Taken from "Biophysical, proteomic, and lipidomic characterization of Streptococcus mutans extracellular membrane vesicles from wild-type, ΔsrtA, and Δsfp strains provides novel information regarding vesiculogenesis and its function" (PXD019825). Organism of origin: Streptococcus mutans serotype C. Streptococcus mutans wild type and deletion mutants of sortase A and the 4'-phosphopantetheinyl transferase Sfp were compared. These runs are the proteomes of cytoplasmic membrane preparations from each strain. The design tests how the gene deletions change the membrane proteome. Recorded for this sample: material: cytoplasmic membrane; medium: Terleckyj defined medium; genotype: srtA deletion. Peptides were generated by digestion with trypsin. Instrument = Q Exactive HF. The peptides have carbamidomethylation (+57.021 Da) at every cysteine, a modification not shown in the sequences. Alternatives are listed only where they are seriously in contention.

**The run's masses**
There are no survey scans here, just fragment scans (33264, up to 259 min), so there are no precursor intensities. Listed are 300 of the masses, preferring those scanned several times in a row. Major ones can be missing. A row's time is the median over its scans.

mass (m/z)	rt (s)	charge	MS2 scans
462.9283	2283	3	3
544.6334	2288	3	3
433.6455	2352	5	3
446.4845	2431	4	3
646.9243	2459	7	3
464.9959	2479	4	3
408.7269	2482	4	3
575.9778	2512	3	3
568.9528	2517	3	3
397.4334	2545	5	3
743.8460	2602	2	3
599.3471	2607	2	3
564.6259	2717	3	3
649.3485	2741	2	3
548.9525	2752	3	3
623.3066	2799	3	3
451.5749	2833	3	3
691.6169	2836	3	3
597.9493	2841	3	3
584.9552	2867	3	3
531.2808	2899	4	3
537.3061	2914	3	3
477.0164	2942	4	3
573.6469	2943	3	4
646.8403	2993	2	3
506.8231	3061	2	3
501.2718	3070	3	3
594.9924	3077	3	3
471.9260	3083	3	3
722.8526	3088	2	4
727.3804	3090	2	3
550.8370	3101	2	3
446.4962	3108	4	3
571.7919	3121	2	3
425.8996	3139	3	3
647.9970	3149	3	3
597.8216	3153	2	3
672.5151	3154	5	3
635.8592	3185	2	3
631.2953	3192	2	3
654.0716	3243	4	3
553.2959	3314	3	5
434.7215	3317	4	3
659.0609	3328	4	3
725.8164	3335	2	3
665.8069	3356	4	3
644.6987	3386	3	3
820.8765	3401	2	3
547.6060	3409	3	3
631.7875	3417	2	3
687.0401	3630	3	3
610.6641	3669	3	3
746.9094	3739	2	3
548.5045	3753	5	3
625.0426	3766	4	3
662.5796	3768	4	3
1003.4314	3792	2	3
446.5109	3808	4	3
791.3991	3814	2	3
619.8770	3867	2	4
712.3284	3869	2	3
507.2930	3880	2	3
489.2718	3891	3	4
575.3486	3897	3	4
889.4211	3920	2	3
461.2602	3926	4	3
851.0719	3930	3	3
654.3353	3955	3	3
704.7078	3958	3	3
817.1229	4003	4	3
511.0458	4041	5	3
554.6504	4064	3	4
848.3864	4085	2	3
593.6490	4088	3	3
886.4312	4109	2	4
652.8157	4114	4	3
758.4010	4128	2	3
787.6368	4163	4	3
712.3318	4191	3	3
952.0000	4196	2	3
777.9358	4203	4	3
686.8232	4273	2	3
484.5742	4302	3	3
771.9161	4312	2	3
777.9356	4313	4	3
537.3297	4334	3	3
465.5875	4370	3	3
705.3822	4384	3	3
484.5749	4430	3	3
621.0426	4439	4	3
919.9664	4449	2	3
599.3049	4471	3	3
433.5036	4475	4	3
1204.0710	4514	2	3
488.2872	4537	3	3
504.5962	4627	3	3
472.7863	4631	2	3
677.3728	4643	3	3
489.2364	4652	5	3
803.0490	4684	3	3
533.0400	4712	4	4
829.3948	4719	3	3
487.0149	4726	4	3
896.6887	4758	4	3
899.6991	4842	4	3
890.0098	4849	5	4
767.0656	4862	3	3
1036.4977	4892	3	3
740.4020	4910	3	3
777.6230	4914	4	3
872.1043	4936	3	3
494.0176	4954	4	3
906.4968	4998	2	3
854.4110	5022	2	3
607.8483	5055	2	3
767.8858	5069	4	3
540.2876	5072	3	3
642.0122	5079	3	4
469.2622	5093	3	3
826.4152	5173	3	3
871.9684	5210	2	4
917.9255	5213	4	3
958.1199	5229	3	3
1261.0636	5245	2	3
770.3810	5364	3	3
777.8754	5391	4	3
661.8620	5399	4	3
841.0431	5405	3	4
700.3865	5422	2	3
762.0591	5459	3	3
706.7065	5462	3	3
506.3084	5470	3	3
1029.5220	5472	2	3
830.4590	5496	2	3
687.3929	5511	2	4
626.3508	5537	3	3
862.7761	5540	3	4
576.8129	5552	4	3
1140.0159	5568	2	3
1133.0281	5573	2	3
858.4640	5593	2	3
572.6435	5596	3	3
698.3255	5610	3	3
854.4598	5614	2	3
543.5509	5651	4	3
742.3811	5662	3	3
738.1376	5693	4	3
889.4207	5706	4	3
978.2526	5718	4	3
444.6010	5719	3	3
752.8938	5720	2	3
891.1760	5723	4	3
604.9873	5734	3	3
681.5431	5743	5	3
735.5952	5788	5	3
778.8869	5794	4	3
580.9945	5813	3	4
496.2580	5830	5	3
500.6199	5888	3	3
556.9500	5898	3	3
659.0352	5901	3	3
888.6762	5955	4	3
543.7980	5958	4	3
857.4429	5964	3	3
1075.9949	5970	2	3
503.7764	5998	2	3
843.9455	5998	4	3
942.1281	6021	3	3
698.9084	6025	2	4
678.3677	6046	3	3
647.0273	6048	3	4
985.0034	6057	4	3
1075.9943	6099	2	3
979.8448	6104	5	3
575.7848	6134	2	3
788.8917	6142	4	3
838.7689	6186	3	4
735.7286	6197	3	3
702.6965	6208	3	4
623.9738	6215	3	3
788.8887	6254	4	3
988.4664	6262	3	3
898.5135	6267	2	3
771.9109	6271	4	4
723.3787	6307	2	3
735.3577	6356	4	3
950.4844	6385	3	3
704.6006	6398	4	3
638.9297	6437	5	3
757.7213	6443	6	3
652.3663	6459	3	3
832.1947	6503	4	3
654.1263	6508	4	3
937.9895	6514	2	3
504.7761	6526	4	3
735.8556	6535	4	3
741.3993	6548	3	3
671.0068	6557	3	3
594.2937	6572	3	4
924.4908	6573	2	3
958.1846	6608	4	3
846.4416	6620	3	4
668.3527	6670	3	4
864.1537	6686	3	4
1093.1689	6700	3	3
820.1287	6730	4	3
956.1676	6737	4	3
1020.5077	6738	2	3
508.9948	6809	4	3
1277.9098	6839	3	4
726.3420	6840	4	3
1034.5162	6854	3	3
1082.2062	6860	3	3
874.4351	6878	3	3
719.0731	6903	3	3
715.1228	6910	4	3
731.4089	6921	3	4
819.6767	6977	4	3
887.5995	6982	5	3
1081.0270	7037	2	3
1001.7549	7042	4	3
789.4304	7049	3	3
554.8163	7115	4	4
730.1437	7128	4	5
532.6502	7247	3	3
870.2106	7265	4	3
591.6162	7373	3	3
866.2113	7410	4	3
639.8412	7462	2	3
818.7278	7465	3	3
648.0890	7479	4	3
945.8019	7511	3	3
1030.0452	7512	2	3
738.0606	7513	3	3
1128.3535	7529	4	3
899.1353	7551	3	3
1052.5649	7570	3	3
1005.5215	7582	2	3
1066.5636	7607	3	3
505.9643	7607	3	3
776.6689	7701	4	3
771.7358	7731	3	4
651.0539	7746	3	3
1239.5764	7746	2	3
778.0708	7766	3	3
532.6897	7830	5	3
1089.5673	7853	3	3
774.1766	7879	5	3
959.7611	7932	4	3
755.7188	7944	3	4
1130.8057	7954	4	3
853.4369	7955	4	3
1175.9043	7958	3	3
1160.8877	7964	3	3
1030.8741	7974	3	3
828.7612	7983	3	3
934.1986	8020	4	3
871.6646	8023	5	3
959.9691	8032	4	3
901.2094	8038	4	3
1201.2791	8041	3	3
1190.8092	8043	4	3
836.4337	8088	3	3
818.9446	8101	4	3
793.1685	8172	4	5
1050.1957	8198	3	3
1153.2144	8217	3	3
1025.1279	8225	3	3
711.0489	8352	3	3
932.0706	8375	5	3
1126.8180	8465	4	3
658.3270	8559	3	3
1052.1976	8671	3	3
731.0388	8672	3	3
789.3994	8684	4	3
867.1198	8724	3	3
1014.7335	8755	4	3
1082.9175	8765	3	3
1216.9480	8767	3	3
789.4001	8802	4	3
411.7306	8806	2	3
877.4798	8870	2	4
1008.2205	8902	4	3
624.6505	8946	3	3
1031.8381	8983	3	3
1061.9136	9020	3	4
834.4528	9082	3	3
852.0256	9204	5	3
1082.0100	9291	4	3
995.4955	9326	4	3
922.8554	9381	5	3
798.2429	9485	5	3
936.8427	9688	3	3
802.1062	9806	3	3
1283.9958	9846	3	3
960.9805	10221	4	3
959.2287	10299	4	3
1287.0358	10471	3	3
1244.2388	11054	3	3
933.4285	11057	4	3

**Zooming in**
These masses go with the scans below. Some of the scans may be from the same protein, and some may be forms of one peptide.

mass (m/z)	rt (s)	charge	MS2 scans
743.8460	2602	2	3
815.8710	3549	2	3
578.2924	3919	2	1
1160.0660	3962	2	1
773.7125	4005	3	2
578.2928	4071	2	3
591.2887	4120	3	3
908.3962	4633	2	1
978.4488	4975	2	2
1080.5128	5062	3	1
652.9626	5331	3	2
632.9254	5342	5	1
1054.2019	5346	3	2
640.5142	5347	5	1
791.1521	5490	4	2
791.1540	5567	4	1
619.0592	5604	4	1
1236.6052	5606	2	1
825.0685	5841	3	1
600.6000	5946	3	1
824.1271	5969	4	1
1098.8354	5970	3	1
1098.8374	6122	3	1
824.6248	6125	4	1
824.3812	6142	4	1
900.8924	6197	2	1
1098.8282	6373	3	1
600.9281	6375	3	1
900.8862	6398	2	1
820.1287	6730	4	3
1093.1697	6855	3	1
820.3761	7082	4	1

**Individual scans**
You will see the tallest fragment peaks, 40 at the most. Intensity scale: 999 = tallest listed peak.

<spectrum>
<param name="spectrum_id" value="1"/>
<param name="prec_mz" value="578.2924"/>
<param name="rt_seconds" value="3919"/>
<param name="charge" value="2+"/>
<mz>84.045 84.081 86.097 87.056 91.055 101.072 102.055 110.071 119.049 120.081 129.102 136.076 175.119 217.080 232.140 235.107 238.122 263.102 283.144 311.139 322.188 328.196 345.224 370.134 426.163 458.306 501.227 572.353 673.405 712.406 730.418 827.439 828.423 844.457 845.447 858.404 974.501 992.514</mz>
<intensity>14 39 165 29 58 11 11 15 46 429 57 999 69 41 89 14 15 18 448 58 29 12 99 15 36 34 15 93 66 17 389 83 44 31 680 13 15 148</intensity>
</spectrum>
Peptide call: YFN(+0.98)GTNILGR
ID confidence: very strong, 99%
Peak assignments: 86.097 (Imm-L/I) | 87.056 (Imm-N) | 120.081 (Imm-F) | 136.076 (Imm-Y) | 175.119 (y1) | 232.140 (y2) | 235.107 (FN(+0.98)-CO internal) | 263.102 (FN(+0.98) internal) | 283.144 (a2) | 311.139 (b2) | 328.196 (y3-NH3) | 345.224 (y3) | 426.163 (b3) | 458.306 (y4) | 572.353 (y5) | 673.405 (y6) | 712.406 (y7-H2O) | 730.418 (y7) | 827.439 (y8-H2O) | 828.423 (y8-NH3) | 845.447 (y8) | 974.501 (y9-H2O) | 992.514 (y9)

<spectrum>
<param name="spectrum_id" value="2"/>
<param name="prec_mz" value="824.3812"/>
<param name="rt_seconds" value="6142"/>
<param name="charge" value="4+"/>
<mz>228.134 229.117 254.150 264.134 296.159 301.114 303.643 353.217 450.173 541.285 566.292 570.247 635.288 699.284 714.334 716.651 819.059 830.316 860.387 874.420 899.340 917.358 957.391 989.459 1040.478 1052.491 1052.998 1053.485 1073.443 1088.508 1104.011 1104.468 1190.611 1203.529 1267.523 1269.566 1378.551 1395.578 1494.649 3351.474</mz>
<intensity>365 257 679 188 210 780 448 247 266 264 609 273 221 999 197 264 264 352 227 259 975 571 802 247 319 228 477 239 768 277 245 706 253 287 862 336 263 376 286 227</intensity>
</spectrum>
Peptide call: HFNNGEMSVGLTVIDGQVQYFDEM(+15.99)GYQAK at M+1
ID confidence: strong, 90%
Peak assignments: 228.134 (QV internal) | 229.117 (ID internal) | 301.114 (NGE internal) | 450.173 (b8-H2O++) | 566.292 (y5) | 570.247 (b5) | 635.288 (b12-H2O++) | 699.284 (b6) | 830.316 (b7) | 899.340 (b8-H2O) | 917.358 (b8) | 957.391 (y8) | 1073.443 (b10) | 1104.468 (y9) | 1203.529 (y10-CH4SO) | 1267.523 (y10) | 1269.566 (b12-H2O) | 1378.551 (y11-NH3) | 1395.578 (y11) | 1494.649 (y12)

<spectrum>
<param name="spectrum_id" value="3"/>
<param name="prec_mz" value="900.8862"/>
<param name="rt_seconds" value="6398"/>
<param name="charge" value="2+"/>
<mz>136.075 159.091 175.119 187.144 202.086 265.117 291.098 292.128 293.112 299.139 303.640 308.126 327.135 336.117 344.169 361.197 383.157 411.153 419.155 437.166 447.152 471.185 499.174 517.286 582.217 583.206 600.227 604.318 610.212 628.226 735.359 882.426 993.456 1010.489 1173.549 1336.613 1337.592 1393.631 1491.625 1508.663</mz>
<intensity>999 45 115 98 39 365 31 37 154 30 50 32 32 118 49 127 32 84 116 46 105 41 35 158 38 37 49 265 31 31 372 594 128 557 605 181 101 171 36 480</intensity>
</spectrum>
Peptide call: YEN(+0.98)GYYQFMSGVWR
ID confidence: very strong, 99%
Peak assignments: 136.075 (Imm-Y) | 159.091 (Imm-W) | 175.119 (y1) | 265.117 (a2) | 292.128 (YQ internal) | 293.112 (b2) | 299.139 (YY-CO internal) | 327.135 (YY internal) | 336.117 (N(+0.98)GY internal) | 344.169 (y2-NH3) | 361.197 (y2) | 447.152 (b4-H2O) | 517.286 (y4) | 600.227 (a5) | 604.318 (y5) | 610.212 (b5-H2O) | 628.226 (b5) | 735.359 (y6) | 882.426 (y7) | 993.456 (y8-NH3) | 1010.489 (y8) | 1173.549 (y9) | 1336.613 (y10) | 1393.631 (y11) | 1491.625 (y12-NH3) | 1508.663 (y12)

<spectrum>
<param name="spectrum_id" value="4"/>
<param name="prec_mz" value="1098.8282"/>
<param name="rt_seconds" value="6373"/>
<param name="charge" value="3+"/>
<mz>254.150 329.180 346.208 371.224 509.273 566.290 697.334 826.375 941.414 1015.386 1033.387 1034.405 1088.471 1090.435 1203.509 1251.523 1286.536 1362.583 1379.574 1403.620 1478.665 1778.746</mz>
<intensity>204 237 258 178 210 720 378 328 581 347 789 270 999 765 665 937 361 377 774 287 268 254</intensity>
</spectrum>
Peptide call: HFNN(+0.98)GEM(+15.99)SVGLTVIDGQVQYFDEMGYQAK
ID confidence: moderate, 80%
Next best: HFN(+0.98)NGEM(+15.99)SVGLTVIDGQVQYFDEMGYQAK, very weak, 15%
Peak assignments, taking the likeliest candidate: 329.180 (y3-NH3) | 346.208 (y3) | 509.273 (y4) | 566.290 (y5) | 697.334 (y6) | 826.375 (y7) | 941.414 (y8) | 1015.386 (b9-H2O) | 1033.387 (b9) | 1088.471 (y9) | 1090.435 (b10) | 1203.509 (b11) | 1251.523 (y10) | 1286.536 (b12-H2O) | 1362.583 (y11-NH3) | 1379.574 (y11) | 1403.620 (b13) | 1478.665 (y12) | 1778.746 (y15)

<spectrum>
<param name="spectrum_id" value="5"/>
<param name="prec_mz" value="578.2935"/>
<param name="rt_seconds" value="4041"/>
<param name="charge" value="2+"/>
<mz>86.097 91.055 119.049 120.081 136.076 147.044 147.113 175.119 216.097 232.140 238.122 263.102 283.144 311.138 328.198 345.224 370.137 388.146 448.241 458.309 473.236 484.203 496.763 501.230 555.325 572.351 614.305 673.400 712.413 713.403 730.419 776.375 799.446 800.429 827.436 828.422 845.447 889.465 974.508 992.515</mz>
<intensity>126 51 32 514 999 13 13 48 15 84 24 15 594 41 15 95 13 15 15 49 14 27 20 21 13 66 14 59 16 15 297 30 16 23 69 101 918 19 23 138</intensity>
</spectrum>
Same precursor as scan 1, but 2 min later. Recurring here: scan 1's y2, y3, y4, y5, y6, y7, y8 and y9.
Peptide call: YFN(+0.98)GTNILGR
ID confidence: very strong, 99%
Peak assignments: 86.097 (Imm-L/I) | 120.081 (Imm-F) | 136.076 (Imm-Y) | 175.119 (y1) | 216.097 (TN internal) | 232.140 (y2) | 263.102 (FN(+0.98) internal) | 283.144 (a2) | 311.138 (b2) | 328.198 (y3-NH3) | 345.224 (y3) | 388.146 (N(+0.98)GTN internal) | 458.309 (y4) | 496.763 (y9++) | 555.325 (y5-NH3) | 572.351 (y5) | 673.400 (y6) | 712.413 (y7-H2O) | 730.419 (y7) | 827.436 (y8-H2O) | 828.422 (y8-NH3) | 845.447 (y8) | 974.508 (y9-H2O) | 992.515 (y9)

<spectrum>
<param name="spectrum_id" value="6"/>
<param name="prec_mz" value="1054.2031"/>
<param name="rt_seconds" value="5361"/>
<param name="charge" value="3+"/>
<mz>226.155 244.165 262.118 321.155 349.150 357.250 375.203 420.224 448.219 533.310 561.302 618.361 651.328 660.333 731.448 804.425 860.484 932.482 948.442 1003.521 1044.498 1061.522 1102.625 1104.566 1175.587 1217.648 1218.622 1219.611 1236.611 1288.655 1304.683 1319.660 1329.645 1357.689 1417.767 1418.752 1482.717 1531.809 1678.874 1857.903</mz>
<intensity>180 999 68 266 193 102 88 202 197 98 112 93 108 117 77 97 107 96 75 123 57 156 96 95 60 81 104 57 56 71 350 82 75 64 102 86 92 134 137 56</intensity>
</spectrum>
Peptide call: GAGYVLKDQATNTYFNISDNKEINFLPK
ID confidence: very strong, 99%
Peak assignments: 226.155 (y2-H2O) | 244.165 (y2) | 262.118 (FN internal) | 321.155 (a4) | 349.150 (b4) | 357.250 (y3) | 375.203 (FNI internal) | 420.224 (a5) | 448.219 (b5) | 533.310 (a6) | 561.302 (b6) | 618.361 (y5) | 651.328 (b13-H2O++) | 660.333 (b13++) | 731.448 (y6) | 804.425 (b8) | 860.484 (y7) | 932.482 (b9) | 1003.521 (b10) | 1102.625 (y9) | 1104.566 (b11) | 1217.648 (y10) | 1236.611 (y21++) | 1304.683 (y11) | 1319.660 (b13) | 1417.767 (y12) | 1482.717 (b14) | 1531.809 (y13) | 1678.874 (y14)

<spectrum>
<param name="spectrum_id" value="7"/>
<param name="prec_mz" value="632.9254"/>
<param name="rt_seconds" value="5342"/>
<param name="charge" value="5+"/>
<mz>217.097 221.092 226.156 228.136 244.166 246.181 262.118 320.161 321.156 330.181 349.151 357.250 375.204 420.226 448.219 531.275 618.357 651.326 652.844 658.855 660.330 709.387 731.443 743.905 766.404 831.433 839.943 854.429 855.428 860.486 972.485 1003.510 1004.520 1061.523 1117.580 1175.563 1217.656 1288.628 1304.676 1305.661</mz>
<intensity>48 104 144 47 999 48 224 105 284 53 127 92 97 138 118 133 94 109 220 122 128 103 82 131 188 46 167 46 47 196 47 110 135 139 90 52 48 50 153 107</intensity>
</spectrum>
Same neutral mass as scan 6, in a different charge state and at about the same time. Recurring here: that scan's b13++, y2, y3, y5, y6, y7, y10 and y11.
Peptide call: GAGYVLKDQATNTYFNISDNKEINFLPK
ID confidence: very strong, 99%
Peak assignments: 221.092 (GY internal) | 226.156 (y2-H2O) | 228.136 (NI internal) | 244.166 (y2) | 262.118 (FN internal) | 320.161 (GYV internal) | 321.156 (a4) | 349.151 (b4) | 357.250 (y3) | 375.204 (FNI internal) | 420.226 (a5) | 448.219 (b5) | 618.357 (y5) | 651.326 (b13-H2O++) | 652.844 (y11++) | 660.330 (b13++) | 709.387 (y12++) | 731.443 (y6) | 766.404 (y13++) | 831.433 (y14-NH3++) | 839.943 (y14++) | 860.486 (y7) | 972.485 (b18++) | 1003.510 (b10) | 1004.520 (b10 isotope) | 1217.656 (y10) | 1304.676 (y11)

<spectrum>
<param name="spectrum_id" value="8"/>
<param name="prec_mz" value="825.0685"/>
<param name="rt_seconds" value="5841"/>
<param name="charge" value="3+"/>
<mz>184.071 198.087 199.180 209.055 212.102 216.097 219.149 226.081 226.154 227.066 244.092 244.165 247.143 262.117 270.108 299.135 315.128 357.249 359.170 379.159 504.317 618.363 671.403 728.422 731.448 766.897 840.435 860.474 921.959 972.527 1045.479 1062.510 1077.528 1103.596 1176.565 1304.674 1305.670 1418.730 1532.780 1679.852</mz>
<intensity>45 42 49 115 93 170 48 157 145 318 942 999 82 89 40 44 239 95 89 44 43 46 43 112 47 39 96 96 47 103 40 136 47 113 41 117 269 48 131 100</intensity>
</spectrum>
Compared with scan 6, this peptide measures about 687.40 Da lighter. The peaks in common include scan 6's y2, y3, y5, y6 and y7.
Peptide call: DQATNTYFNISDN(+0.98)KEINFLPK
ID confidence: strong, 90%
Peak assignments: 216.097 (a2) | 226.081 (b2-H2O) | 226.154 (y2-H2O) | 227.066 (b2-NH3) | 244.092 (b2) | 244.165 (y2) | 262.117 (FN internal) | 315.128 (b3) | 357.249 (y3) | 379.159 (NTY internal) | 504.317 (y4) | 618.363 (y5) | 731.448 (y6) | 766.897 (y13++) | 840.435 (y14++) | 860.474 (y7) | 921.959 (y15++) | 1103.596 (y9) | 1305.670 (y11) | 1418.730 (y12) | 1532.780 (y13) | 1679.852 (y14)

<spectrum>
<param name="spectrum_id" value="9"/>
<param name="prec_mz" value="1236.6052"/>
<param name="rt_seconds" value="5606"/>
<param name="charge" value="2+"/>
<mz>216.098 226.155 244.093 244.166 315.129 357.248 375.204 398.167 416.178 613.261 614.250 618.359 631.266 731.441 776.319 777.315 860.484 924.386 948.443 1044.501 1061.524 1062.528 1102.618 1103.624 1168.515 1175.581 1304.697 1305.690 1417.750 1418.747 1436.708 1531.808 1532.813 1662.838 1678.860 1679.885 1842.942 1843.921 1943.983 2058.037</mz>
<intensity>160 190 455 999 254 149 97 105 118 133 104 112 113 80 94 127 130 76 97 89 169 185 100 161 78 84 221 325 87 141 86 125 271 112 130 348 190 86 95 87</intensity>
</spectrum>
Compared with scan 8, the neutral mass is about 0.99 Da lighter. Shared peaks include that scan's b2, b3, y2, y3, y5, y6 and y7. Shifted by that mass: that scan's y9 to 1102.618, y11 to 1304.697, y12 to 1417.750, y13 to 1531.808, y14 to 1678.860.
Peptide call: DQATNTYFNISDNKEINFLPK
ID confidence: very strong, 99%
Peak assignments: 216.098 (a2) | 226.155 (y2-H2O) | 244.093 (b2) | 244.166 (y2) | 315.129 (b3) | 357.248 (y3) | 375.204 (FNI internal) | 398.167 (b4-H2O) | 416.178 (b4) | 613.261 (b6-H2O) | 614.250 (b6-NH3) | 618.359 (y5) | 631.266 (b6) | 731.441 (y6) | 776.319 (b7-H2O) | 777.315 (b7-NH3) | 860.484 (y7) | 924.386 (b8-NH3) | 1102.618 (y9) | 1168.515 (b10) | 1304.697 (y11) | 1305.690 (y11 isotope) | 1417.750 (y12) | 1418.747 (y12 isotope) | 1531.808 (y13) | 1678.860 (y14)

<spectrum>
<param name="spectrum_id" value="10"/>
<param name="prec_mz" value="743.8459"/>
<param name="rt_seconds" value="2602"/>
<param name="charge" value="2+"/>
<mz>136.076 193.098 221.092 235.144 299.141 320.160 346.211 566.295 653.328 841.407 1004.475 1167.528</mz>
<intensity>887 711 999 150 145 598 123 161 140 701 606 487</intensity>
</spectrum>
Peptide call: GYVYYSTSGYQAK
ID confidence: very strong, 99%
Peak assignments: 136.076 (Imm-Y) | 193.098 (a2) | 221.092 (b2) | 320.160 (b3) | 346.211 (y3) | 566.295 (y5) | 653.328 (y6) | 841.407 (y8) | 1004.475 (y9) | 1167.528 (y10)

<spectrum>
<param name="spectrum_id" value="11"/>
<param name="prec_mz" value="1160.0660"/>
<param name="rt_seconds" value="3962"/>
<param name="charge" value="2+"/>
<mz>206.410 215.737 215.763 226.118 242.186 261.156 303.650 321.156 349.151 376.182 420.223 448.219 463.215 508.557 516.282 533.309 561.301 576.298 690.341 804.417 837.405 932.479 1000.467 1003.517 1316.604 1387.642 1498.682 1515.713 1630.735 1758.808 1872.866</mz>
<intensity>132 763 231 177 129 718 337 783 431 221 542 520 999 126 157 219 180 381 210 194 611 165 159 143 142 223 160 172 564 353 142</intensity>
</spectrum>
Against scan 6, the neutral mass is about 841.47 Da lighter. The peaks in common include that scan's b4, b5, b6, b8, b9 and b10. Moved by the same mass: scan 6's y9 to 261.156 (y2 here), y10 to 376.182 (y3 here), y11 to 463.215 (y4 here), y12 to 576.298 (y5 here), y13 to 690.341 (y6 here).
Peptide call: GAGYVLKDQATNTYFNISDNK
ID confidence: very strong, 99%
Peak assignments: 242.186 (LK internal) | 261.156 (y2) | 321.156 (a4) | 349.151 (b4) | 376.182 (y3) | 420.223 (a5) | 448.219 (b5) | 463.215 (y4) | 533.309 (a6) | 561.301 (b6) | 576.298 (y5) | 690.341 (y6) | 804.417 (b8) | 837.405 (y7) | 932.479 (b9) | 1000.467 (y8) | 1003.517 (b10) | 1316.604 (y11) | 1387.642 (y12) | 1498.682 (y13-NH3) | 1515.713 (y13) | 1630.735 (y14) | 1758.808 (y15)

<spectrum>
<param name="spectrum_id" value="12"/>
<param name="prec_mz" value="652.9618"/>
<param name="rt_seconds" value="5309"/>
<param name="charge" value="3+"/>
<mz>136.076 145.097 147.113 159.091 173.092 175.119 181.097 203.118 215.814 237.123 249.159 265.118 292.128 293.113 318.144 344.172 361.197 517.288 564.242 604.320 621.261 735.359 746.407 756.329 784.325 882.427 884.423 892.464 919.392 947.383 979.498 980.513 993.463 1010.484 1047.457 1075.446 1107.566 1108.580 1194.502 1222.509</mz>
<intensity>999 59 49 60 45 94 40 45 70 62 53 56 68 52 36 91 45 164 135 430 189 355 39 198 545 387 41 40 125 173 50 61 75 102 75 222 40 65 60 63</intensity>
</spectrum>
Compared with scan 3, the neutral mass is about 156.11 Da heavier. The peaks in common include scan 3's y1, y2, y4, y5, y6, y7 and y8. Moved by the same mass: that scan's b5 to 784.325 (b6 here).
Peptide call: RYEN(+0.98)GYYQFMSGVWR
ID confidence: strong, 95%
Peak assignments: 136.076 (Imm-Y) | 159.091 (Imm-W) | 175.119 (y1) | 265.118 (YE-CO internal) | 292.128 (YQ internal) | 293.113 (YE internal) | 344.172 (y2-NH3) | 361.197 (y2) | 517.288 (y4) | 564.242 (b4) | 604.320 (y5) | 621.261 (b5) | 735.359 (y6) | 756.329 (a6) | 784.325 (b6) | 882.427 (y7) | 919.392 (a7) | 947.383 (b7) | 993.463 (y8-NH3) | 1010.484 (y8) | 1047.457 (a8) | 1075.446 (b8) | 1222.509 (b9)

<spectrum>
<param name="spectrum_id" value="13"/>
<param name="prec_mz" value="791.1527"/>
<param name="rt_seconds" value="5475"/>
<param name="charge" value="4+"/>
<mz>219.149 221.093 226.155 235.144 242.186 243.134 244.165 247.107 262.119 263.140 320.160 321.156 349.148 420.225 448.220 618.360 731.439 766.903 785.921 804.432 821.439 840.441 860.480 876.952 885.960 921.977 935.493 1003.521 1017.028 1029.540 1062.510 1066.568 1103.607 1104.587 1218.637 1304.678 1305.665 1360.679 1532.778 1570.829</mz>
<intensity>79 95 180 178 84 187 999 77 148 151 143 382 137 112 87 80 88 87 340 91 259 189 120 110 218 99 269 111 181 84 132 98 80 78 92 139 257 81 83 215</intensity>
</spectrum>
Relative to scan 7, the neutral mass is about 0.99 Da heavier. Shared peaks include that scan's b4, b5, b10, y2, y5, y6 and y7. Moved by the same mass, divided by the ion's charge: scan 7's y10 to 1218.637, y11 to 1305.665, y13++ to 766.903, y14++ to 840.441.
Peptide call: GAGYVLKDQATNTYFNISDN(+0.98)KEINFLPK
ID confidence: very strong, 98%
Peak assignments: 221.093 (GY internal) | 226.155 (y2-H2O) | 235.144 (YV-CO internal) | 242.186 (LK internal) | 243.134 (EI internal) | 244.165 (y2) | 262.119 (FN internal) | 263.140 (YV internal) | 320.160 (GYV internal) | 321.156 (a4) | 349.148 (b4) | 420.225 (a5) | 448.220 (b5) | 618.360 (y5) | 731.439 (y6) | 766.903 (y13++) | 804.432 (b8) | 840.441 (y14++) | 860.480 (y7) | 921.977 (y15++) | 1003.521 (b10) | 1103.607 (y9) | 1104.587 (b11) | 1218.637 (y10) | 1305.665 (y11) | 1532.778 (y13)

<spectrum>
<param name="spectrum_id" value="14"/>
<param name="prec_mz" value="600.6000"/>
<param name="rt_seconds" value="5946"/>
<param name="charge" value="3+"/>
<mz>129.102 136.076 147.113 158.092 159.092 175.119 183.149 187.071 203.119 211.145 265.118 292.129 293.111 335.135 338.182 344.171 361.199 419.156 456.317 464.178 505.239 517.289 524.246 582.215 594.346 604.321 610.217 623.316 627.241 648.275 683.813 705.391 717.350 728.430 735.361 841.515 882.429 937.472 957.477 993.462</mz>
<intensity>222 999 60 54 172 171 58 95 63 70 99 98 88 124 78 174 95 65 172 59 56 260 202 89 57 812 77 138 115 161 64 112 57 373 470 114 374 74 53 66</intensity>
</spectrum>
Compared with scan 3, the neutral mass is about 0.98 Da lighter. Shared peaks include scan 3's b2, y1, y2, y4, y5, y6 and y7. Moved by the same mass: scan 3's b5 to 627.241.
Peptide call: YENGYYQFMSGVWR
ID confidence: very strong, 99%
Peak assignments: 136.076 (Imm-Y) | 158.092 (y1-NH3) | 159.092 (Imm-W) | 175.119 (y1) | 265.118 (a2) | 292.129 (YQ internal) | 293.111 (b2) | 335.135 (NGY internal) | 344.171 (y2-NH3) | 361.199 (y2) | 464.178 (b4) | 517.289 (y4) | 604.321 (y5) | 610.217 (b5-NH3) | 627.241 (b5) | 717.350 (y6-H2O) | 735.361 (y6) | 882.429 (y7) | 993.462 (y8-NH3)
Probably mixed in: IYNNITELIGNTPIVK (3+, m/z 601.34): 147.113 (y1) | 456.317 (y4) | 505.239 (b4) | 728.430 (y7) | 841.515 (y8)

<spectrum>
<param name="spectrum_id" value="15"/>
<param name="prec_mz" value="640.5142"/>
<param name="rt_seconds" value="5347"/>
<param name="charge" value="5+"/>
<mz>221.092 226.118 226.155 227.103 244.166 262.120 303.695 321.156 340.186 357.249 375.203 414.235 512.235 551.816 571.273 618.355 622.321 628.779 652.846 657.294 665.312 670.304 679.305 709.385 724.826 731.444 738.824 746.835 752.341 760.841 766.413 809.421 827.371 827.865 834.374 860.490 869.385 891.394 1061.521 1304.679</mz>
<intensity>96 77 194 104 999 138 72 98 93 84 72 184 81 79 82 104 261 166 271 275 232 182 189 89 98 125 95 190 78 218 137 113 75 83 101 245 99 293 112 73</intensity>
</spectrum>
Peptide call: GAGYVLKDQATNTYFNISDNKEINFLPK + a calcium ion in place of two protons (+37.947 Da) (site open)
ID confidence: weak, 40%
Next best: something else, weak, 60%
Peak assignments: 221.092 (GY internal) | 226.155 (y2-H2O) | 244.166 (y2) | 262.120 (FN internal) | 357.249 (y3) | 375.203 (FNI internal) | 512.235 (b10-H2O++) | 551.816 (y9++) | 618.355 (y5) | 628.779 (b12++) | 652.846 (y11++) | 670.304 (b13-H2O++) | 679.305 (b13++) | 709.385 (y12++) | 731.444 (y6) | 760.841 (b14++) | 766.413 (y13++) | 834.374 (b15++) | 860.490 (y7) | 891.394 (b16++) | 1304.679 (y11)

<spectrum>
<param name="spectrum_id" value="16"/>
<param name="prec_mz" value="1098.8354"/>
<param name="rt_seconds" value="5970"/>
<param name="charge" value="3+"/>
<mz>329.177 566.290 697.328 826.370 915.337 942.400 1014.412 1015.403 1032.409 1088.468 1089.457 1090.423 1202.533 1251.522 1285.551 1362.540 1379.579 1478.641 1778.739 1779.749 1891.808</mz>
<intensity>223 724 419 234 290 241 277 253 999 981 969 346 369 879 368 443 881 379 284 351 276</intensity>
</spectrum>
Peptide call: HFNNGEM(+15.99)SVGLTVIDGQVQYFDEMGYQAK at M+1
ID confidence: strong, 90%
Peak assignments: 329.177 (y3-NH3) | 566.290 (y5) | 697.328 (y6) | 826.370 (y7) | 915.337 (b8-H2O) | 1014.412 (b9-H2O) | 1015.403 (b9-NH3) | 1032.409 (b9) | 1088.468 (y9) | 1202.533 (b11) | 1251.522 (y10) | 1285.551 (b12-H2O) | 1362.540 (y11-NH3) | 1379.579 (y11) | 1478.641 (y12) | 1778.739 (y15) | 1779.749 (y15 isotope) | 1891.808 (y16)

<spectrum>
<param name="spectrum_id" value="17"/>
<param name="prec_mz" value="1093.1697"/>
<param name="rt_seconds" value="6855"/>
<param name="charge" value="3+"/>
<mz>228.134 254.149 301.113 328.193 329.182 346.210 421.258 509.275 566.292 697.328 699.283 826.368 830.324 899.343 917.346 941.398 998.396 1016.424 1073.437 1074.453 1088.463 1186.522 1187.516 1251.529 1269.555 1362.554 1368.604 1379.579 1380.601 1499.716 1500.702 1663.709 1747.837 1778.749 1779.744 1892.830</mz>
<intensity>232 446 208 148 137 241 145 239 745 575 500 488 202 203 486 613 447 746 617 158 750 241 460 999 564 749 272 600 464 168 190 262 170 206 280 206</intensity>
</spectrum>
Peptide call: HFNNGEMSVGLTVIDGQVQYFDEMGYQAK
ID confidence: very strong, 99%
Peak assignments: 228.134 (QV internal) | 301.113 (NGE internal) | 328.193 (y3-H2O) | 329.182 (y3-NH3) | 346.210 (y3) | 509.275 (y4) | 566.292 (y5) | 697.328 (y6) | 699.283 (b6) | 826.368 (y7) | 830.324 (b7) | 899.343 (b8-H2O) | 917.346 (b8) | 941.398 (y8) | 998.396 (b9-H2O) | 1016.424 (b9) | 1073.437 (b10) | 1088.463 (y9) | 1186.522 (b11) | 1251.529 (y10) | 1269.555 (b12-H2O) | 1362.554 (y11-NH3) | 1368.604 (b13-H2O) | 1379.579 (y11) | 1499.716 (b14) | 1663.709 (y14) | 1778.749 (y15) | 1779.744 (y15 isotope)

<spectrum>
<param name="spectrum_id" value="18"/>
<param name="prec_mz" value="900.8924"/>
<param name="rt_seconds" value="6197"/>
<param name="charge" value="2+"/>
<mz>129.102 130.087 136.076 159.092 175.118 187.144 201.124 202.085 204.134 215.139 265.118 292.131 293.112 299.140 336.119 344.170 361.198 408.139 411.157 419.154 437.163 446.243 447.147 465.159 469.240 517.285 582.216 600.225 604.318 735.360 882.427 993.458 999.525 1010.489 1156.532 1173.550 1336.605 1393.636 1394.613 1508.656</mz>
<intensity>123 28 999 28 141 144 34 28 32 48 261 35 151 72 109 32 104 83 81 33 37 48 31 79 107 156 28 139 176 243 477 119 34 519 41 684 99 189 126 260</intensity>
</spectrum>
Same precursor as scan 3, but 3 min earlier. Shared peaks include scan 3's y5, y6, y7, y8, y9, y10, y11 and y12.
Peptide call: YEN(+0.98)GYYQFMSGVWR
ID confidence: very strong, 99%
Peak assignments: 136.076 (Imm-Y) | 159.092 (Imm-W) | 175.118 (y1) | 265.118 (a2) | 292.131 (YQ internal) | 293.112 (b2) | 336.119 (N(+0.98)GY internal) | 344.170 (y2-NH3) | 361.198 (y2) | 408.139 (b3) | 437.163 (a4) | 447.147 (b4-H2O) | 465.159 (b4) | 517.285 (y4) | 604.318 (y5) | 735.360 (y6) | 882.427 (y7) | 993.458 (y8-NH3) | 1010.489 (y8) | 1156.532 (y9-NH3) | 1173.550 (y9) | 1336.605 (y10) | 1393.636 (y11) | 1508.656 (y12)

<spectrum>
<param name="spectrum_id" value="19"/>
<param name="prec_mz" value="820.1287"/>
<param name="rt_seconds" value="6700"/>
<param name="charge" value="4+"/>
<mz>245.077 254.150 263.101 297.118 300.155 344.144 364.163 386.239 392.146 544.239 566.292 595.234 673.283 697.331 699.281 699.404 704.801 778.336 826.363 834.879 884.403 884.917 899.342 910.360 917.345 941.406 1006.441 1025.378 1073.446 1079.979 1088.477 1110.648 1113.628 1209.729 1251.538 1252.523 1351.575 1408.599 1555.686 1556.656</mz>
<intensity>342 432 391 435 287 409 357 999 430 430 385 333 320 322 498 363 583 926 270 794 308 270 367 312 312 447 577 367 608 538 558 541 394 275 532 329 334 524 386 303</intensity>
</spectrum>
Same neutral mass as scan 17, in a different charge state, but 3 min earlier. Shared peaks include scan 17's b8, b10, y5, y6, y7, y8, y9 and y10.
Peptide call: HFNNGEMSVGLTVIDGQVQYFDEMGYQAK
ID confidence: strong, 90%
Peak assignments: 392.146 (FDE internal) | 566.292 (y5) | 697.331 (y6) | 699.281 (b6) | 826.363 (y7) | 899.342 (b8-H2O) | 917.345 (b8) | 941.406 (y8) | 1073.446 (b10) | 1088.477 (y9) | 1251.538 (y10)
Probably mixed in: EGLFDEVIFGPTKDWECACGK (3+, m/z 820.04): 300.155 (b3) | 364.163 (y3) | 595.234 (y5) | 1025.378 (y8) | 1351.575 (y11) | 1408.599 (y12)

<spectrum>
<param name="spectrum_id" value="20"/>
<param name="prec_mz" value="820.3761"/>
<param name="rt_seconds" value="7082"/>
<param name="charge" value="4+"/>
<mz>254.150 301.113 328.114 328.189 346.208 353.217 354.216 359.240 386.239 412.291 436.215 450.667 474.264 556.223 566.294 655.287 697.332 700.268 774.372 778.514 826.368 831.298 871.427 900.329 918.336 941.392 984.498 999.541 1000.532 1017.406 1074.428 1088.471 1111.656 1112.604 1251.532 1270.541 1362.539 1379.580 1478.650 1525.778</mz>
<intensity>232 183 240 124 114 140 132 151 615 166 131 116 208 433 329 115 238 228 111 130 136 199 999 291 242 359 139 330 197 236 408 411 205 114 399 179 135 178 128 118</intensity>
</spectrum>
Relative to scan 17, this peptide measures about 0.99 Da heavier. The peaks in common include scan 17's y3, y5, y6, y7, y8, y9, y10 and y11. Moved by the same mass: scan 17's b6 to 700.268, b7 to 831.298, b8 to 918.336, b9 to 1017.406, b10 to 1074.428.
Peptide call: HFNN(+0.98)GEMSVGLTVIDGQVQYFDEMGYQAK
ID confidence: moderate, 80%
Next best: HFN(+0.98)NGEMSVGLTVIDGQVQYFDEMGYQAK, very weak, 15%
Peak assignments, taking the likeliest candidate: 301.113 (DGQ internal) | 346.208 (y3) | 450.667 (b8-H2O++) | 566.294 (y5) | 697.332 (y6) | 700.268 (b6) | 826.368 (y7) | 831.298 (b7) | 900.329 (b8-H2O) | 918.336 (b8) | 941.392 (y8) | 1017.406 (b9) | 1074.428 (b10) | 1088.471 (y9) | 1251.532 (y10) | 1270.541 (b12-H2O) | 1379.580 (y11) | 1478.650 (y12)

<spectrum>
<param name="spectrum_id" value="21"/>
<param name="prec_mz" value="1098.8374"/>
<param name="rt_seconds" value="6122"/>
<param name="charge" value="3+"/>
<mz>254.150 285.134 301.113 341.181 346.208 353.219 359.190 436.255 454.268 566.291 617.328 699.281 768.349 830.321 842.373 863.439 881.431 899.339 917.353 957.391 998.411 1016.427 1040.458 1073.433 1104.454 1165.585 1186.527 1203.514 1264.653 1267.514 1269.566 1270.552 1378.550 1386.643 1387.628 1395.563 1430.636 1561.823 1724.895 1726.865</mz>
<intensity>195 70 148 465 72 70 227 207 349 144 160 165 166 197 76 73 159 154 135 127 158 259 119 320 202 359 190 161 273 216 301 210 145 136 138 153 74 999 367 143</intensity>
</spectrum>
Peptide call: HFNNGEMSVGLTVIDGQVQYFDEM(+15.99)GYQAK at M+1
ID confidence: very strong, 98%
Peak assignments: 285.134 (b2) | 301.113 (NGE internal) | 346.208 (y3) | 566.291 (y5) | 699.281 (b6) | 830.321 (b7) | 842.373 (y7) | 899.339 (b8-H2O) | 917.353 (b8) | 957.391 (y8) | 998.411 (b9-H2O) | 1016.427 (b9) | 1040.458 (y9-CH4SO) | 1073.433 (b10) | 1104.454 (y9) | 1186.527 (b11) | 1267.514 (y10) | 1269.566 (b12-H2O) | 1270.552 (b12-NH3) | 1378.550 (y11-NH3) | 1386.643 (b13) | 1395.563 (y11)

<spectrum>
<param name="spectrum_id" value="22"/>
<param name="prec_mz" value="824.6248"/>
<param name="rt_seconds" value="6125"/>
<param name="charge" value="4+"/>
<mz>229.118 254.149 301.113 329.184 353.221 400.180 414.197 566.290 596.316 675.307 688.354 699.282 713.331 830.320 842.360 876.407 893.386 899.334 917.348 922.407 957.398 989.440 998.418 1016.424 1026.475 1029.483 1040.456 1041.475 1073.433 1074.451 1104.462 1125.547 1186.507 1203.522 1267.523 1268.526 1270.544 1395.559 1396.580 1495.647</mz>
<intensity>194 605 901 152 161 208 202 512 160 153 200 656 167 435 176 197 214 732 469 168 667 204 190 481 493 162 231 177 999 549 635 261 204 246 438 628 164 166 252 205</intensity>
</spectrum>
Peptide call: HFNNGEMSVGLTVIDGQVQYFDEM(+15.99)GYQAK at M+2
ID confidence: weak, 40%
Next best: HFNNGEMSVGLTVIDGQVQ(+0.98)YFDEM(+15.99)GYQAK at M+1, very weak, 30%; HFNNGEMSVGLTVIDGQ(+0.98)VQYFDEM(+15.99)GYQAK at M+1, very weak, 15%
Peak assignments, taking the likeliest candidate: 229.118 (ID internal) | 301.113 (NGE internal) | 329.184 (y3-NH3) | 400.180 (DGQV internal) | 414.197 (IDGQ internal) | 566.290 (y5) | 699.282 (b6) | 713.331 (y6) | 830.320 (b7) | 842.360 (y7) | 899.334 (b8-H2O) | 917.348 (b8) | 957.398 (y8) | 998.418 (b9-H2O) | 1016.424 (b9) | 1040.456 (y9-CH4SO) | 1073.433 (b10) | 1104.462 (y9) | 1186.507 (b11) | 1203.522 (y10-CH4SO) | 1267.523 (y10) | 1268.526 (y10 isotope) | 1270.544 (b12-NH3) | 1395.559 (y11)

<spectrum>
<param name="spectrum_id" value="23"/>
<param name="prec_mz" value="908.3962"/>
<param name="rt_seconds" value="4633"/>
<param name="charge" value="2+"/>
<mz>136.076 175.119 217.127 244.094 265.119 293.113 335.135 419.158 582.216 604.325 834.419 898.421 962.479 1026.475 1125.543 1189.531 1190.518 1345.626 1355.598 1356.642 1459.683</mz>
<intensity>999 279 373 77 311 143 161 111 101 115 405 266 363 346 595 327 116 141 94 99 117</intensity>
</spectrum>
Relative to scan 14, this peptide measures about 16.00 Da heavier. The peaks in common include scan 14's b2, y1 and y5. Moved by the same mass: that scan's y7 to 898.421.
Peptide call: YENGYYQFM(+15.99)SGVWR
ID confidence: strong, 90%
Peak assignments: 136.076 (Imm-Y) | 175.119 (y1) | 244.094 (EN internal) | 265.119 (a2) | 293.113 (b2) | 335.135 (NGY internal) | 604.325 (y5) | 898.421 (y7) | 962.479 (y8-CH4SO) | 1026.475 (y8) | 1125.543 (y9-CH4SO) | 1189.531 (y9) | 1345.626 (y11-CH4SO) | 1459.683 (y12-CH4SO)

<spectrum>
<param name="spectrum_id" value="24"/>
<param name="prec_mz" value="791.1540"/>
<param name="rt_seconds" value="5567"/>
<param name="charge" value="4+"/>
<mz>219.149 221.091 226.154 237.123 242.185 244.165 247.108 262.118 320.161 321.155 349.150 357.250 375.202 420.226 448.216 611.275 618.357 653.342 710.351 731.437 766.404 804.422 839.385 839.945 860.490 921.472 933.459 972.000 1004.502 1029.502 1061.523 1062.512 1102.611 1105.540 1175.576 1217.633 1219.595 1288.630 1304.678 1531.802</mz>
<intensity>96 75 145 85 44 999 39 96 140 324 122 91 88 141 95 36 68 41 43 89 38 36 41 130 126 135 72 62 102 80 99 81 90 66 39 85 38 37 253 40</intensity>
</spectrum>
Same precursor as scan 13, but 2 min later. A modification may sit on another residue here, which would move the fragments between the two sites. Recurring here: that scan's b4, b5, b8, y2, y5, y6 and y7.
Peptide call: GAGYVLKDQ(+0.98)ATNTYFNISDNKEINFLPK
ID confidence: strong, 95%
Peak assignments: 221.091 (GY internal) | 226.154 (y2-H2O) | 242.185 (LK internal) | 244.165 (y2) | 262.118 (FN internal) | 320.161 (GYV internal) | 321.155 (a4) | 349.150 (b4) | 357.250 (y3) | 375.202 (FNI internal) | 448.216 (b5) | 618.357 (y5) | 731.437 (y6) | 766.404 (y13++) | 804.422 (b8) | 839.945 (y14++) | 860.490 (y7) | 921.472 (y15++) | 933.459 (b9) | 972.000 (y16++) | 1004.502 (b10) | 1102.611 (y9) | 1105.540 (b11) | 1217.633 (y10) | 1219.595 (b12) | 1304.678 (y11) | 1531.802 (y13)

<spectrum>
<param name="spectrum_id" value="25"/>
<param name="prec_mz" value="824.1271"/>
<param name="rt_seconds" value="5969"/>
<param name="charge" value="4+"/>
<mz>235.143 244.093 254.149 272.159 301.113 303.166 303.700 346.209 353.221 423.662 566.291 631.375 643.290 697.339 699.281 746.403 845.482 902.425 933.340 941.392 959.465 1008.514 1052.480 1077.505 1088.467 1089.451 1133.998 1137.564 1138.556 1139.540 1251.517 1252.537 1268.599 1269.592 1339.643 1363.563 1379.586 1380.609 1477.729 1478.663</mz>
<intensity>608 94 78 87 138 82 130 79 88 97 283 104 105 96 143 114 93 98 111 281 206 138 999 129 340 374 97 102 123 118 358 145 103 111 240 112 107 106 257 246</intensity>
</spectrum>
Compared with scan 17, the neutral mass is about 15.99 Da heavier. Recurring here: that scan's b6, y3, y5, y6, y8, y9, y10 and y11. Moved by the same mass: scan 17's b8 to 933.340, b10 to 1089.451.
Peptide call: HFNNGEM(+15.99)SVGLTVIDGQVQYFDEMGYQAK
ID confidence: strong, 90%
Peak assignments: 254.149 (GLT-H2O internal) | 272.159 (GLT internal) | 301.113 (NGE internal) | 346.209 (y3) | 423.662 (b7++) | 566.291 (y5) | 643.290 (b12-H2O++) | 697.339 (y6) | 699.281 (b6) | 933.340 (b8) | 941.392 (y8) | 1088.467 (y9) | 1089.451 (b10) | 1251.517 (y10) | 1379.586 (y11) | 1478.663 (y12)

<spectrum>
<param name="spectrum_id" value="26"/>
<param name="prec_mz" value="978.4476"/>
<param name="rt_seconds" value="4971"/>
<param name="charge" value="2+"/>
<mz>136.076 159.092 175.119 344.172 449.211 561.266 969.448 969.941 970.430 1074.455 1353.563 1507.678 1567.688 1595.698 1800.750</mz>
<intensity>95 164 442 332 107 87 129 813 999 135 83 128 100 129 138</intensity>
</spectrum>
Peptide call: RYENGYYQFMSGVWR
ID confidence: strong, 90%
Peak assignments: 136.076 (Imm-Y) | 159.092 (Imm-W) | 175.119 (y1) | 344.172 (y2-NH3) | 449.211 (b3) | 969.448 (prec-H2O++) | 969.941 (prec-NH3++) | 1074.455 (b8) | 1507.678 (y12) | 1595.698 (b13)

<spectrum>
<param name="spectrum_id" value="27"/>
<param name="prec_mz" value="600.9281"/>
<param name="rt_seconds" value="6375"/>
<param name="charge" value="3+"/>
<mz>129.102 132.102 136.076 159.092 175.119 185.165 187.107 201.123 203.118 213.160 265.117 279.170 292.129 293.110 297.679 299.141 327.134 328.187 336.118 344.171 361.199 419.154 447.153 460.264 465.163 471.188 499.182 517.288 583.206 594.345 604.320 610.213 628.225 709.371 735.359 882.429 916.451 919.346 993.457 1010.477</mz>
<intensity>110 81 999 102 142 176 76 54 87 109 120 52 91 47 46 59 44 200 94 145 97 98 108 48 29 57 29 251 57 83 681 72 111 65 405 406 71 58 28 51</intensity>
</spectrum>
Same neutral mass as scan 3, at another charge and at about the same time. The peaks in common include scan 3's b5, y1, y2, y4, y5, y6, y7 and y8.
Peptide call: YEN(+0.98)GYYQFMSGVWR
ID confidence: strong, 95%
Peak assignments: 136.076 (Imm-Y) | 159.092 (Imm-W) | 175.119 (y1) | 265.117 (a2) | 292.129 (YQ internal) | 293.110 (b2) | 299.141 (YY-CO internal) | 327.134 (YY internal) | 336.118 (N(+0.98)GY internal) | 344.171 (y2-NH3) | 361.199 (y2) | 447.153 (b4-H2O) | 460.264 (y3) | 465.163 (b4) | 499.182 (N(+0.98)GYY internal) | 517.288 (y4) | 604.320 (y5) | 610.213 (b5-H2O) | 628.225 (b5) | 735.359 (y6) | 882.429 (y7) | 919.346 (b7) | 993.457 (y8-NH3) | 1010.477 (y8)

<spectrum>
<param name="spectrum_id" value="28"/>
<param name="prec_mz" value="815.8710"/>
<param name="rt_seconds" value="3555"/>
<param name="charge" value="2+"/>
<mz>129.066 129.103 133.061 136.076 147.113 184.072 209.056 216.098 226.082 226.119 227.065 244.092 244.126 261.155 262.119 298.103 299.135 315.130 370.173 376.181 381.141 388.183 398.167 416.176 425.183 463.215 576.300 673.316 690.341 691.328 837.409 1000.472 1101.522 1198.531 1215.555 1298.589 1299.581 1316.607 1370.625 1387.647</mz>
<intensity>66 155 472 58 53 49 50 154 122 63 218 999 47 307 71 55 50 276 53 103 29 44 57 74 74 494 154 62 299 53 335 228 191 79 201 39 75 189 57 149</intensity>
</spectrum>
Against scan 11, this peptide measures about 688.39 Da lighter. The peaks in common include scan 11's y3, y4, y5, y6, y7, y8, y11 and y12. Shifted by that mass: scan 11's b9 to 244.092 (b2 here), b10 to 315.130 (b3 here).
Peptide call: DQATNTYFNISDNK
ID confidence: very strong, 99%
Peak assignments: 129.103 (y1-H2O) | 136.076 (Imm-Y) | 147.113 (y1) | 216.098 (a2) | 226.082 (b2-H2O) | 227.065 (b2-NH3) | 244.092 (b2) | 244.126 (y2-NH3) | 261.155 (y2) | 262.119 (FN internal) | 298.103 (b3-NH3) | 315.130 (b3) | 376.181 (y3) | 388.183 (a4) | 398.167 (b4-H2O) | 416.176 (b4) | 425.183 (YFN internal) | 463.215 (y4) | 576.300 (y5) | 673.316 (y6-NH3) | 690.341 (y6) | 837.409 (y7) | 1000.472 (y8) | 1101.522 (y9) | 1198.531 (y10-NH3) | 1215.555 (y10) | 1298.589 (y11-H2O) | 1299.581 (y11-NH3) | 1316.607 (y11) | 1370.625 (y12-NH3) | 1387.647 (y12)

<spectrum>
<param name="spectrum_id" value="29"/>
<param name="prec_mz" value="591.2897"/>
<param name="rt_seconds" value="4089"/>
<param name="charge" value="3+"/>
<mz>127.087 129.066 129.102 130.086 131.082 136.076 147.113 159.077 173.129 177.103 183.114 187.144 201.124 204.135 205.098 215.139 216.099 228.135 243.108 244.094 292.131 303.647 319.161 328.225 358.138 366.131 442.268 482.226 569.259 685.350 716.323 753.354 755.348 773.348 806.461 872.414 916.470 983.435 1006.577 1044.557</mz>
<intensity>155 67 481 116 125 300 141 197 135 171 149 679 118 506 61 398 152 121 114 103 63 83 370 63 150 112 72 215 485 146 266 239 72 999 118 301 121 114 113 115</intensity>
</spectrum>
Peptide call: TLLNQDSQVGFSYDGK
ID confidence: very strong, 99%
Peak assignments: 129.102 (y1-H2O) | 130.086 (y1-NH3) | 136.076 (Imm-Y) | 147.113 (y1) | 177.103 (GF-CO internal) | 187.144 (a2) | 204.135 (y2) | 205.098 (GF internal) | 215.139 (b2) | 216.099 (SQ internal) | 228.135 (LN internal) | 243.108 (NQ internal) | 244.094 (QD internal) | 292.131 (GFS internal) | 319.161 (y3) | 328.225 (b3) | 358.138 (NQD internal) | 366.131 (SYD internal) | 442.268 (b4) | 482.226 (y4) | 569.259 (y5) | 685.350 (b6) | 716.323 (y6) | 773.348 (y7) | 872.414 (y8)

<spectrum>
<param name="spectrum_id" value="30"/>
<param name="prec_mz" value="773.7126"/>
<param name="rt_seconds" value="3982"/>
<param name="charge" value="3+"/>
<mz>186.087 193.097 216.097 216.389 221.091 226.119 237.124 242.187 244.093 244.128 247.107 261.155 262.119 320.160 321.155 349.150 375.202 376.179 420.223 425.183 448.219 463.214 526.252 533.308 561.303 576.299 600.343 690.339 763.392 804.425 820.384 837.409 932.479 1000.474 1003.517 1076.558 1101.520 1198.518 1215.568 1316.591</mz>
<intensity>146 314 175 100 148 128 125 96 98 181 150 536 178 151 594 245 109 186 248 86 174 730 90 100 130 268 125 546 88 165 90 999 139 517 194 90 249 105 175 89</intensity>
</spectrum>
The same neutral mass as scan 11, in a different charge state and at about the same time. The peaks in common include scan 11's b10, y2, y3, y4, y5, y6, y7 and y8.
Peptide call: GAGYVLKDQATNTYFNISDNK
ID confidence: very strong, 99%
Peak assignments: 186.087 (b3) | 193.097 (GY-CO internal) | 216.097 (TN internal) | 221.091 (GY internal) | 242.187 (LK internal) | 244.093 (DQ internal) | 244.128 (y2-NH3) | 261.155 (y2) | 262.119 (FN internal) | 320.160 (GYV internal) | 321.155 (a4) | 349.150 (b4) | 375.202 (FNI internal) | 376.179 (y3) | 420.223 (a5) | 425.183 (YFN internal) | 448.219 (b5) | 463.214 (y4) | 533.308 (a6) | 561.303 (b6) | 576.299 (y5) | 690.339 (y6) | 804.425 (b8) | 820.384 (y7-NH3) | 837.409 (y7) | 932.479 (b9) | 1000.474 (y8) | 1003.517 (b10) | 1101.520 (y9) | 1215.568 (y10)

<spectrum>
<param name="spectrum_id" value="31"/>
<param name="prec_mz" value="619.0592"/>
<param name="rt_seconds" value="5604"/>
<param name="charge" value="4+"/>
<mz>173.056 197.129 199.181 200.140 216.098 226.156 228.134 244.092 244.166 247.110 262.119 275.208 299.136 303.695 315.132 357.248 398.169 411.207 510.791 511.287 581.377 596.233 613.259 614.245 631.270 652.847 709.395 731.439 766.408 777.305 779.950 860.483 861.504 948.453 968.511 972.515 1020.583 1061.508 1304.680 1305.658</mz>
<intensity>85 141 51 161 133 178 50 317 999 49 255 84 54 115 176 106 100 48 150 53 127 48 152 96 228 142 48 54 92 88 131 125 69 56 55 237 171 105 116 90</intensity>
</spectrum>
Peptide call: DQATNTYFNISDNKEINFLPK at M+1
ID confidence: very strong, 99%
Peak assignments: 200.140 (NI-CO internal) | 216.098 (a2) | 226.156 (y2-H2O) | 228.134 (NI internal) | 244.092 (b2) | 244.166 (y2) | 262.119 (FN internal) | 315.132 (b3) | 357.248 (y3) | 398.169 (b4-H2O) | 613.259 (b6-H2O) | 614.245 (b6-NH3) | 631.270 (b6) | 652.847 (y11++) | 709.395 (y12++) | 731.439 (y6) | 766.408 (y13++) | 777.305 (b7-NH3) | 860.483 (y7) | 1304.680 (y11)

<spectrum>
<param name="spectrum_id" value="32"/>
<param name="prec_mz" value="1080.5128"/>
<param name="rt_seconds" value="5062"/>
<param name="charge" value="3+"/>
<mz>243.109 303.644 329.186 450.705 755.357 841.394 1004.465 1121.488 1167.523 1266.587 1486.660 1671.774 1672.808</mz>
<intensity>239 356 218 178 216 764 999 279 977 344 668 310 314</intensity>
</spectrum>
Against scan 10, the neutral mass is about 1752.84 Da heavier. Shared peaks include that scan's y8, y9 and y10.
Peptide call: TLLNQDSQVGFSYDGKGYVYYSTSGYQAK
ID confidence: weak, 60%
Next best: something else, weak, 40%
Peak assignments: 329.186 (y3-NH3) | 755.357 (b7-NH3) | 841.394 (y8) | 1004.465 (y9) | 1167.523 (y10) | 1266.587 (y11) | 1486.660 (y13) | 1671.774 (y15)

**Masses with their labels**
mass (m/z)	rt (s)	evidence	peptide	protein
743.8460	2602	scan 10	GYVYYSTSGYQAK	gtfB
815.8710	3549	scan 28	DQATNTYFNISDNK	gtfB
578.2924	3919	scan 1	YFN(+0.98)GTNILGR	gtfB (or a close relative)
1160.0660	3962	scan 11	GAGYVLKDQATNTYFNISDNK	gtfB
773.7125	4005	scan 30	GAGYVLKDQATNTYFNISDNK	gtfB
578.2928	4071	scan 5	YFN(+0.98)GTNILGR	gtfB (or a close relative)
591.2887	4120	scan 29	TLLNQDSQVGFSYDGK	gtfB
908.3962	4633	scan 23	YENGYYQFM(+15.99)SGVWR	gtfB
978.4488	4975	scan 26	RYENGYYQFMSGVWR	gtfB
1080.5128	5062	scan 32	TLLNQDSQVGFSYDGKGYVYYSTSGYQAK (uncertain)	gtfB, if the peptide is right
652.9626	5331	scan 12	RYEN(+0.98)GYYQFMSGVWR	gtfB
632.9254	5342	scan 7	GAGYVLKDQATNTYFNISDNKEINFLPK	gtfB
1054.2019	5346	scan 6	GAGYVLKDQATNTYFNISDNKEINFLPK	gtfB
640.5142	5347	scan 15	GAGYVLKDQATNTYFNISDNKEINFLPK plus a calcium ion in place of two protons (+37.947 Da), site not determined (only a guess)	gtfB, if the peptide is right
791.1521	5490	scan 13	GAGYVLKDQATNTYFNISDN(+0.98)KEINFLPK	gtfB
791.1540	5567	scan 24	GAGYVLKDQ(+0.98)ATNTYFNISDNKEINFLPK	gtfB
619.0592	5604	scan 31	DQATNTYFNISDNKEINFLPK at M+1	gtfB
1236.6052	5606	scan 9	DQATNTYFNISDNKEINFLPK	gtfB
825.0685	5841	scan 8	DQATNTYFNISDN(+0.98)KEINFLPK	gtfB
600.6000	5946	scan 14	YENGYYQFMSGVWR	gtfB
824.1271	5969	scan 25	HFNNGEM(+15.99)SVGLTVIDGQVQYFDEMGYQAK	gtfB
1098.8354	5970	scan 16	HFNNGEM(+15.99)SVGLTVIDGQVQYFDEMGYQAK at M+1	gtfB
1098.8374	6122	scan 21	HFNNGEMSVGLTVIDGQVQYFDEM(+15.99)GYQAK at M+1	gtfB
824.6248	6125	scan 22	HFNNGEMSVGLTVIDGQVQYFDEM(+15.99)GYQAK at M+2 (uncertain)	gtfB
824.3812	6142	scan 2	HFNNGEMSVGLTVIDGQVQYFDEM(+15.99)GYQAK at M+1	gtfB
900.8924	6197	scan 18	YEN(+0.98)GYYQFMSGVWR	gtfB
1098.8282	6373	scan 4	HFNN(+0.98)GEM(+15.99)SVGLTVIDGQVQYFDEMGYQAK (site uncertain)	gtfB
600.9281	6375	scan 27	YEN(+0.98)GYYQFMSGVWR	gtfB
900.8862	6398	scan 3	YEN(+0.98)GYYQFMSGVWR	gtfB
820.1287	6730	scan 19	HFNNGEMSVGLTVIDGQVQYFDEMGYQAK	gtfB
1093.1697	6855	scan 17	HFNNGEMSVGLTVIDGQVQYFDEMGYQAK	gtfB
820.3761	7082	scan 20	HFNN(+0.98)GEMSVGLTVIDGQVQYFDEMGYQAK (site uncertain)	gtfB

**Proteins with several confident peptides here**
- Scans 1, 2, 3, 4, 5, 6, 7, 8, 9, 10, 11, 12, 13, 14, 16, 17, 18, 19, 20, 21, 22, 23, 24, 25, 26, 27, 28, 29, 30 and 31: 10 peptides of Glucosyltransferase-I (gtfB, P08987). These scans cover residues 1021-1087 and 1148-1191 of its 1476 residues. 1 of the peptides could also come from a close relative. Scans 15 and 32 may belong here too.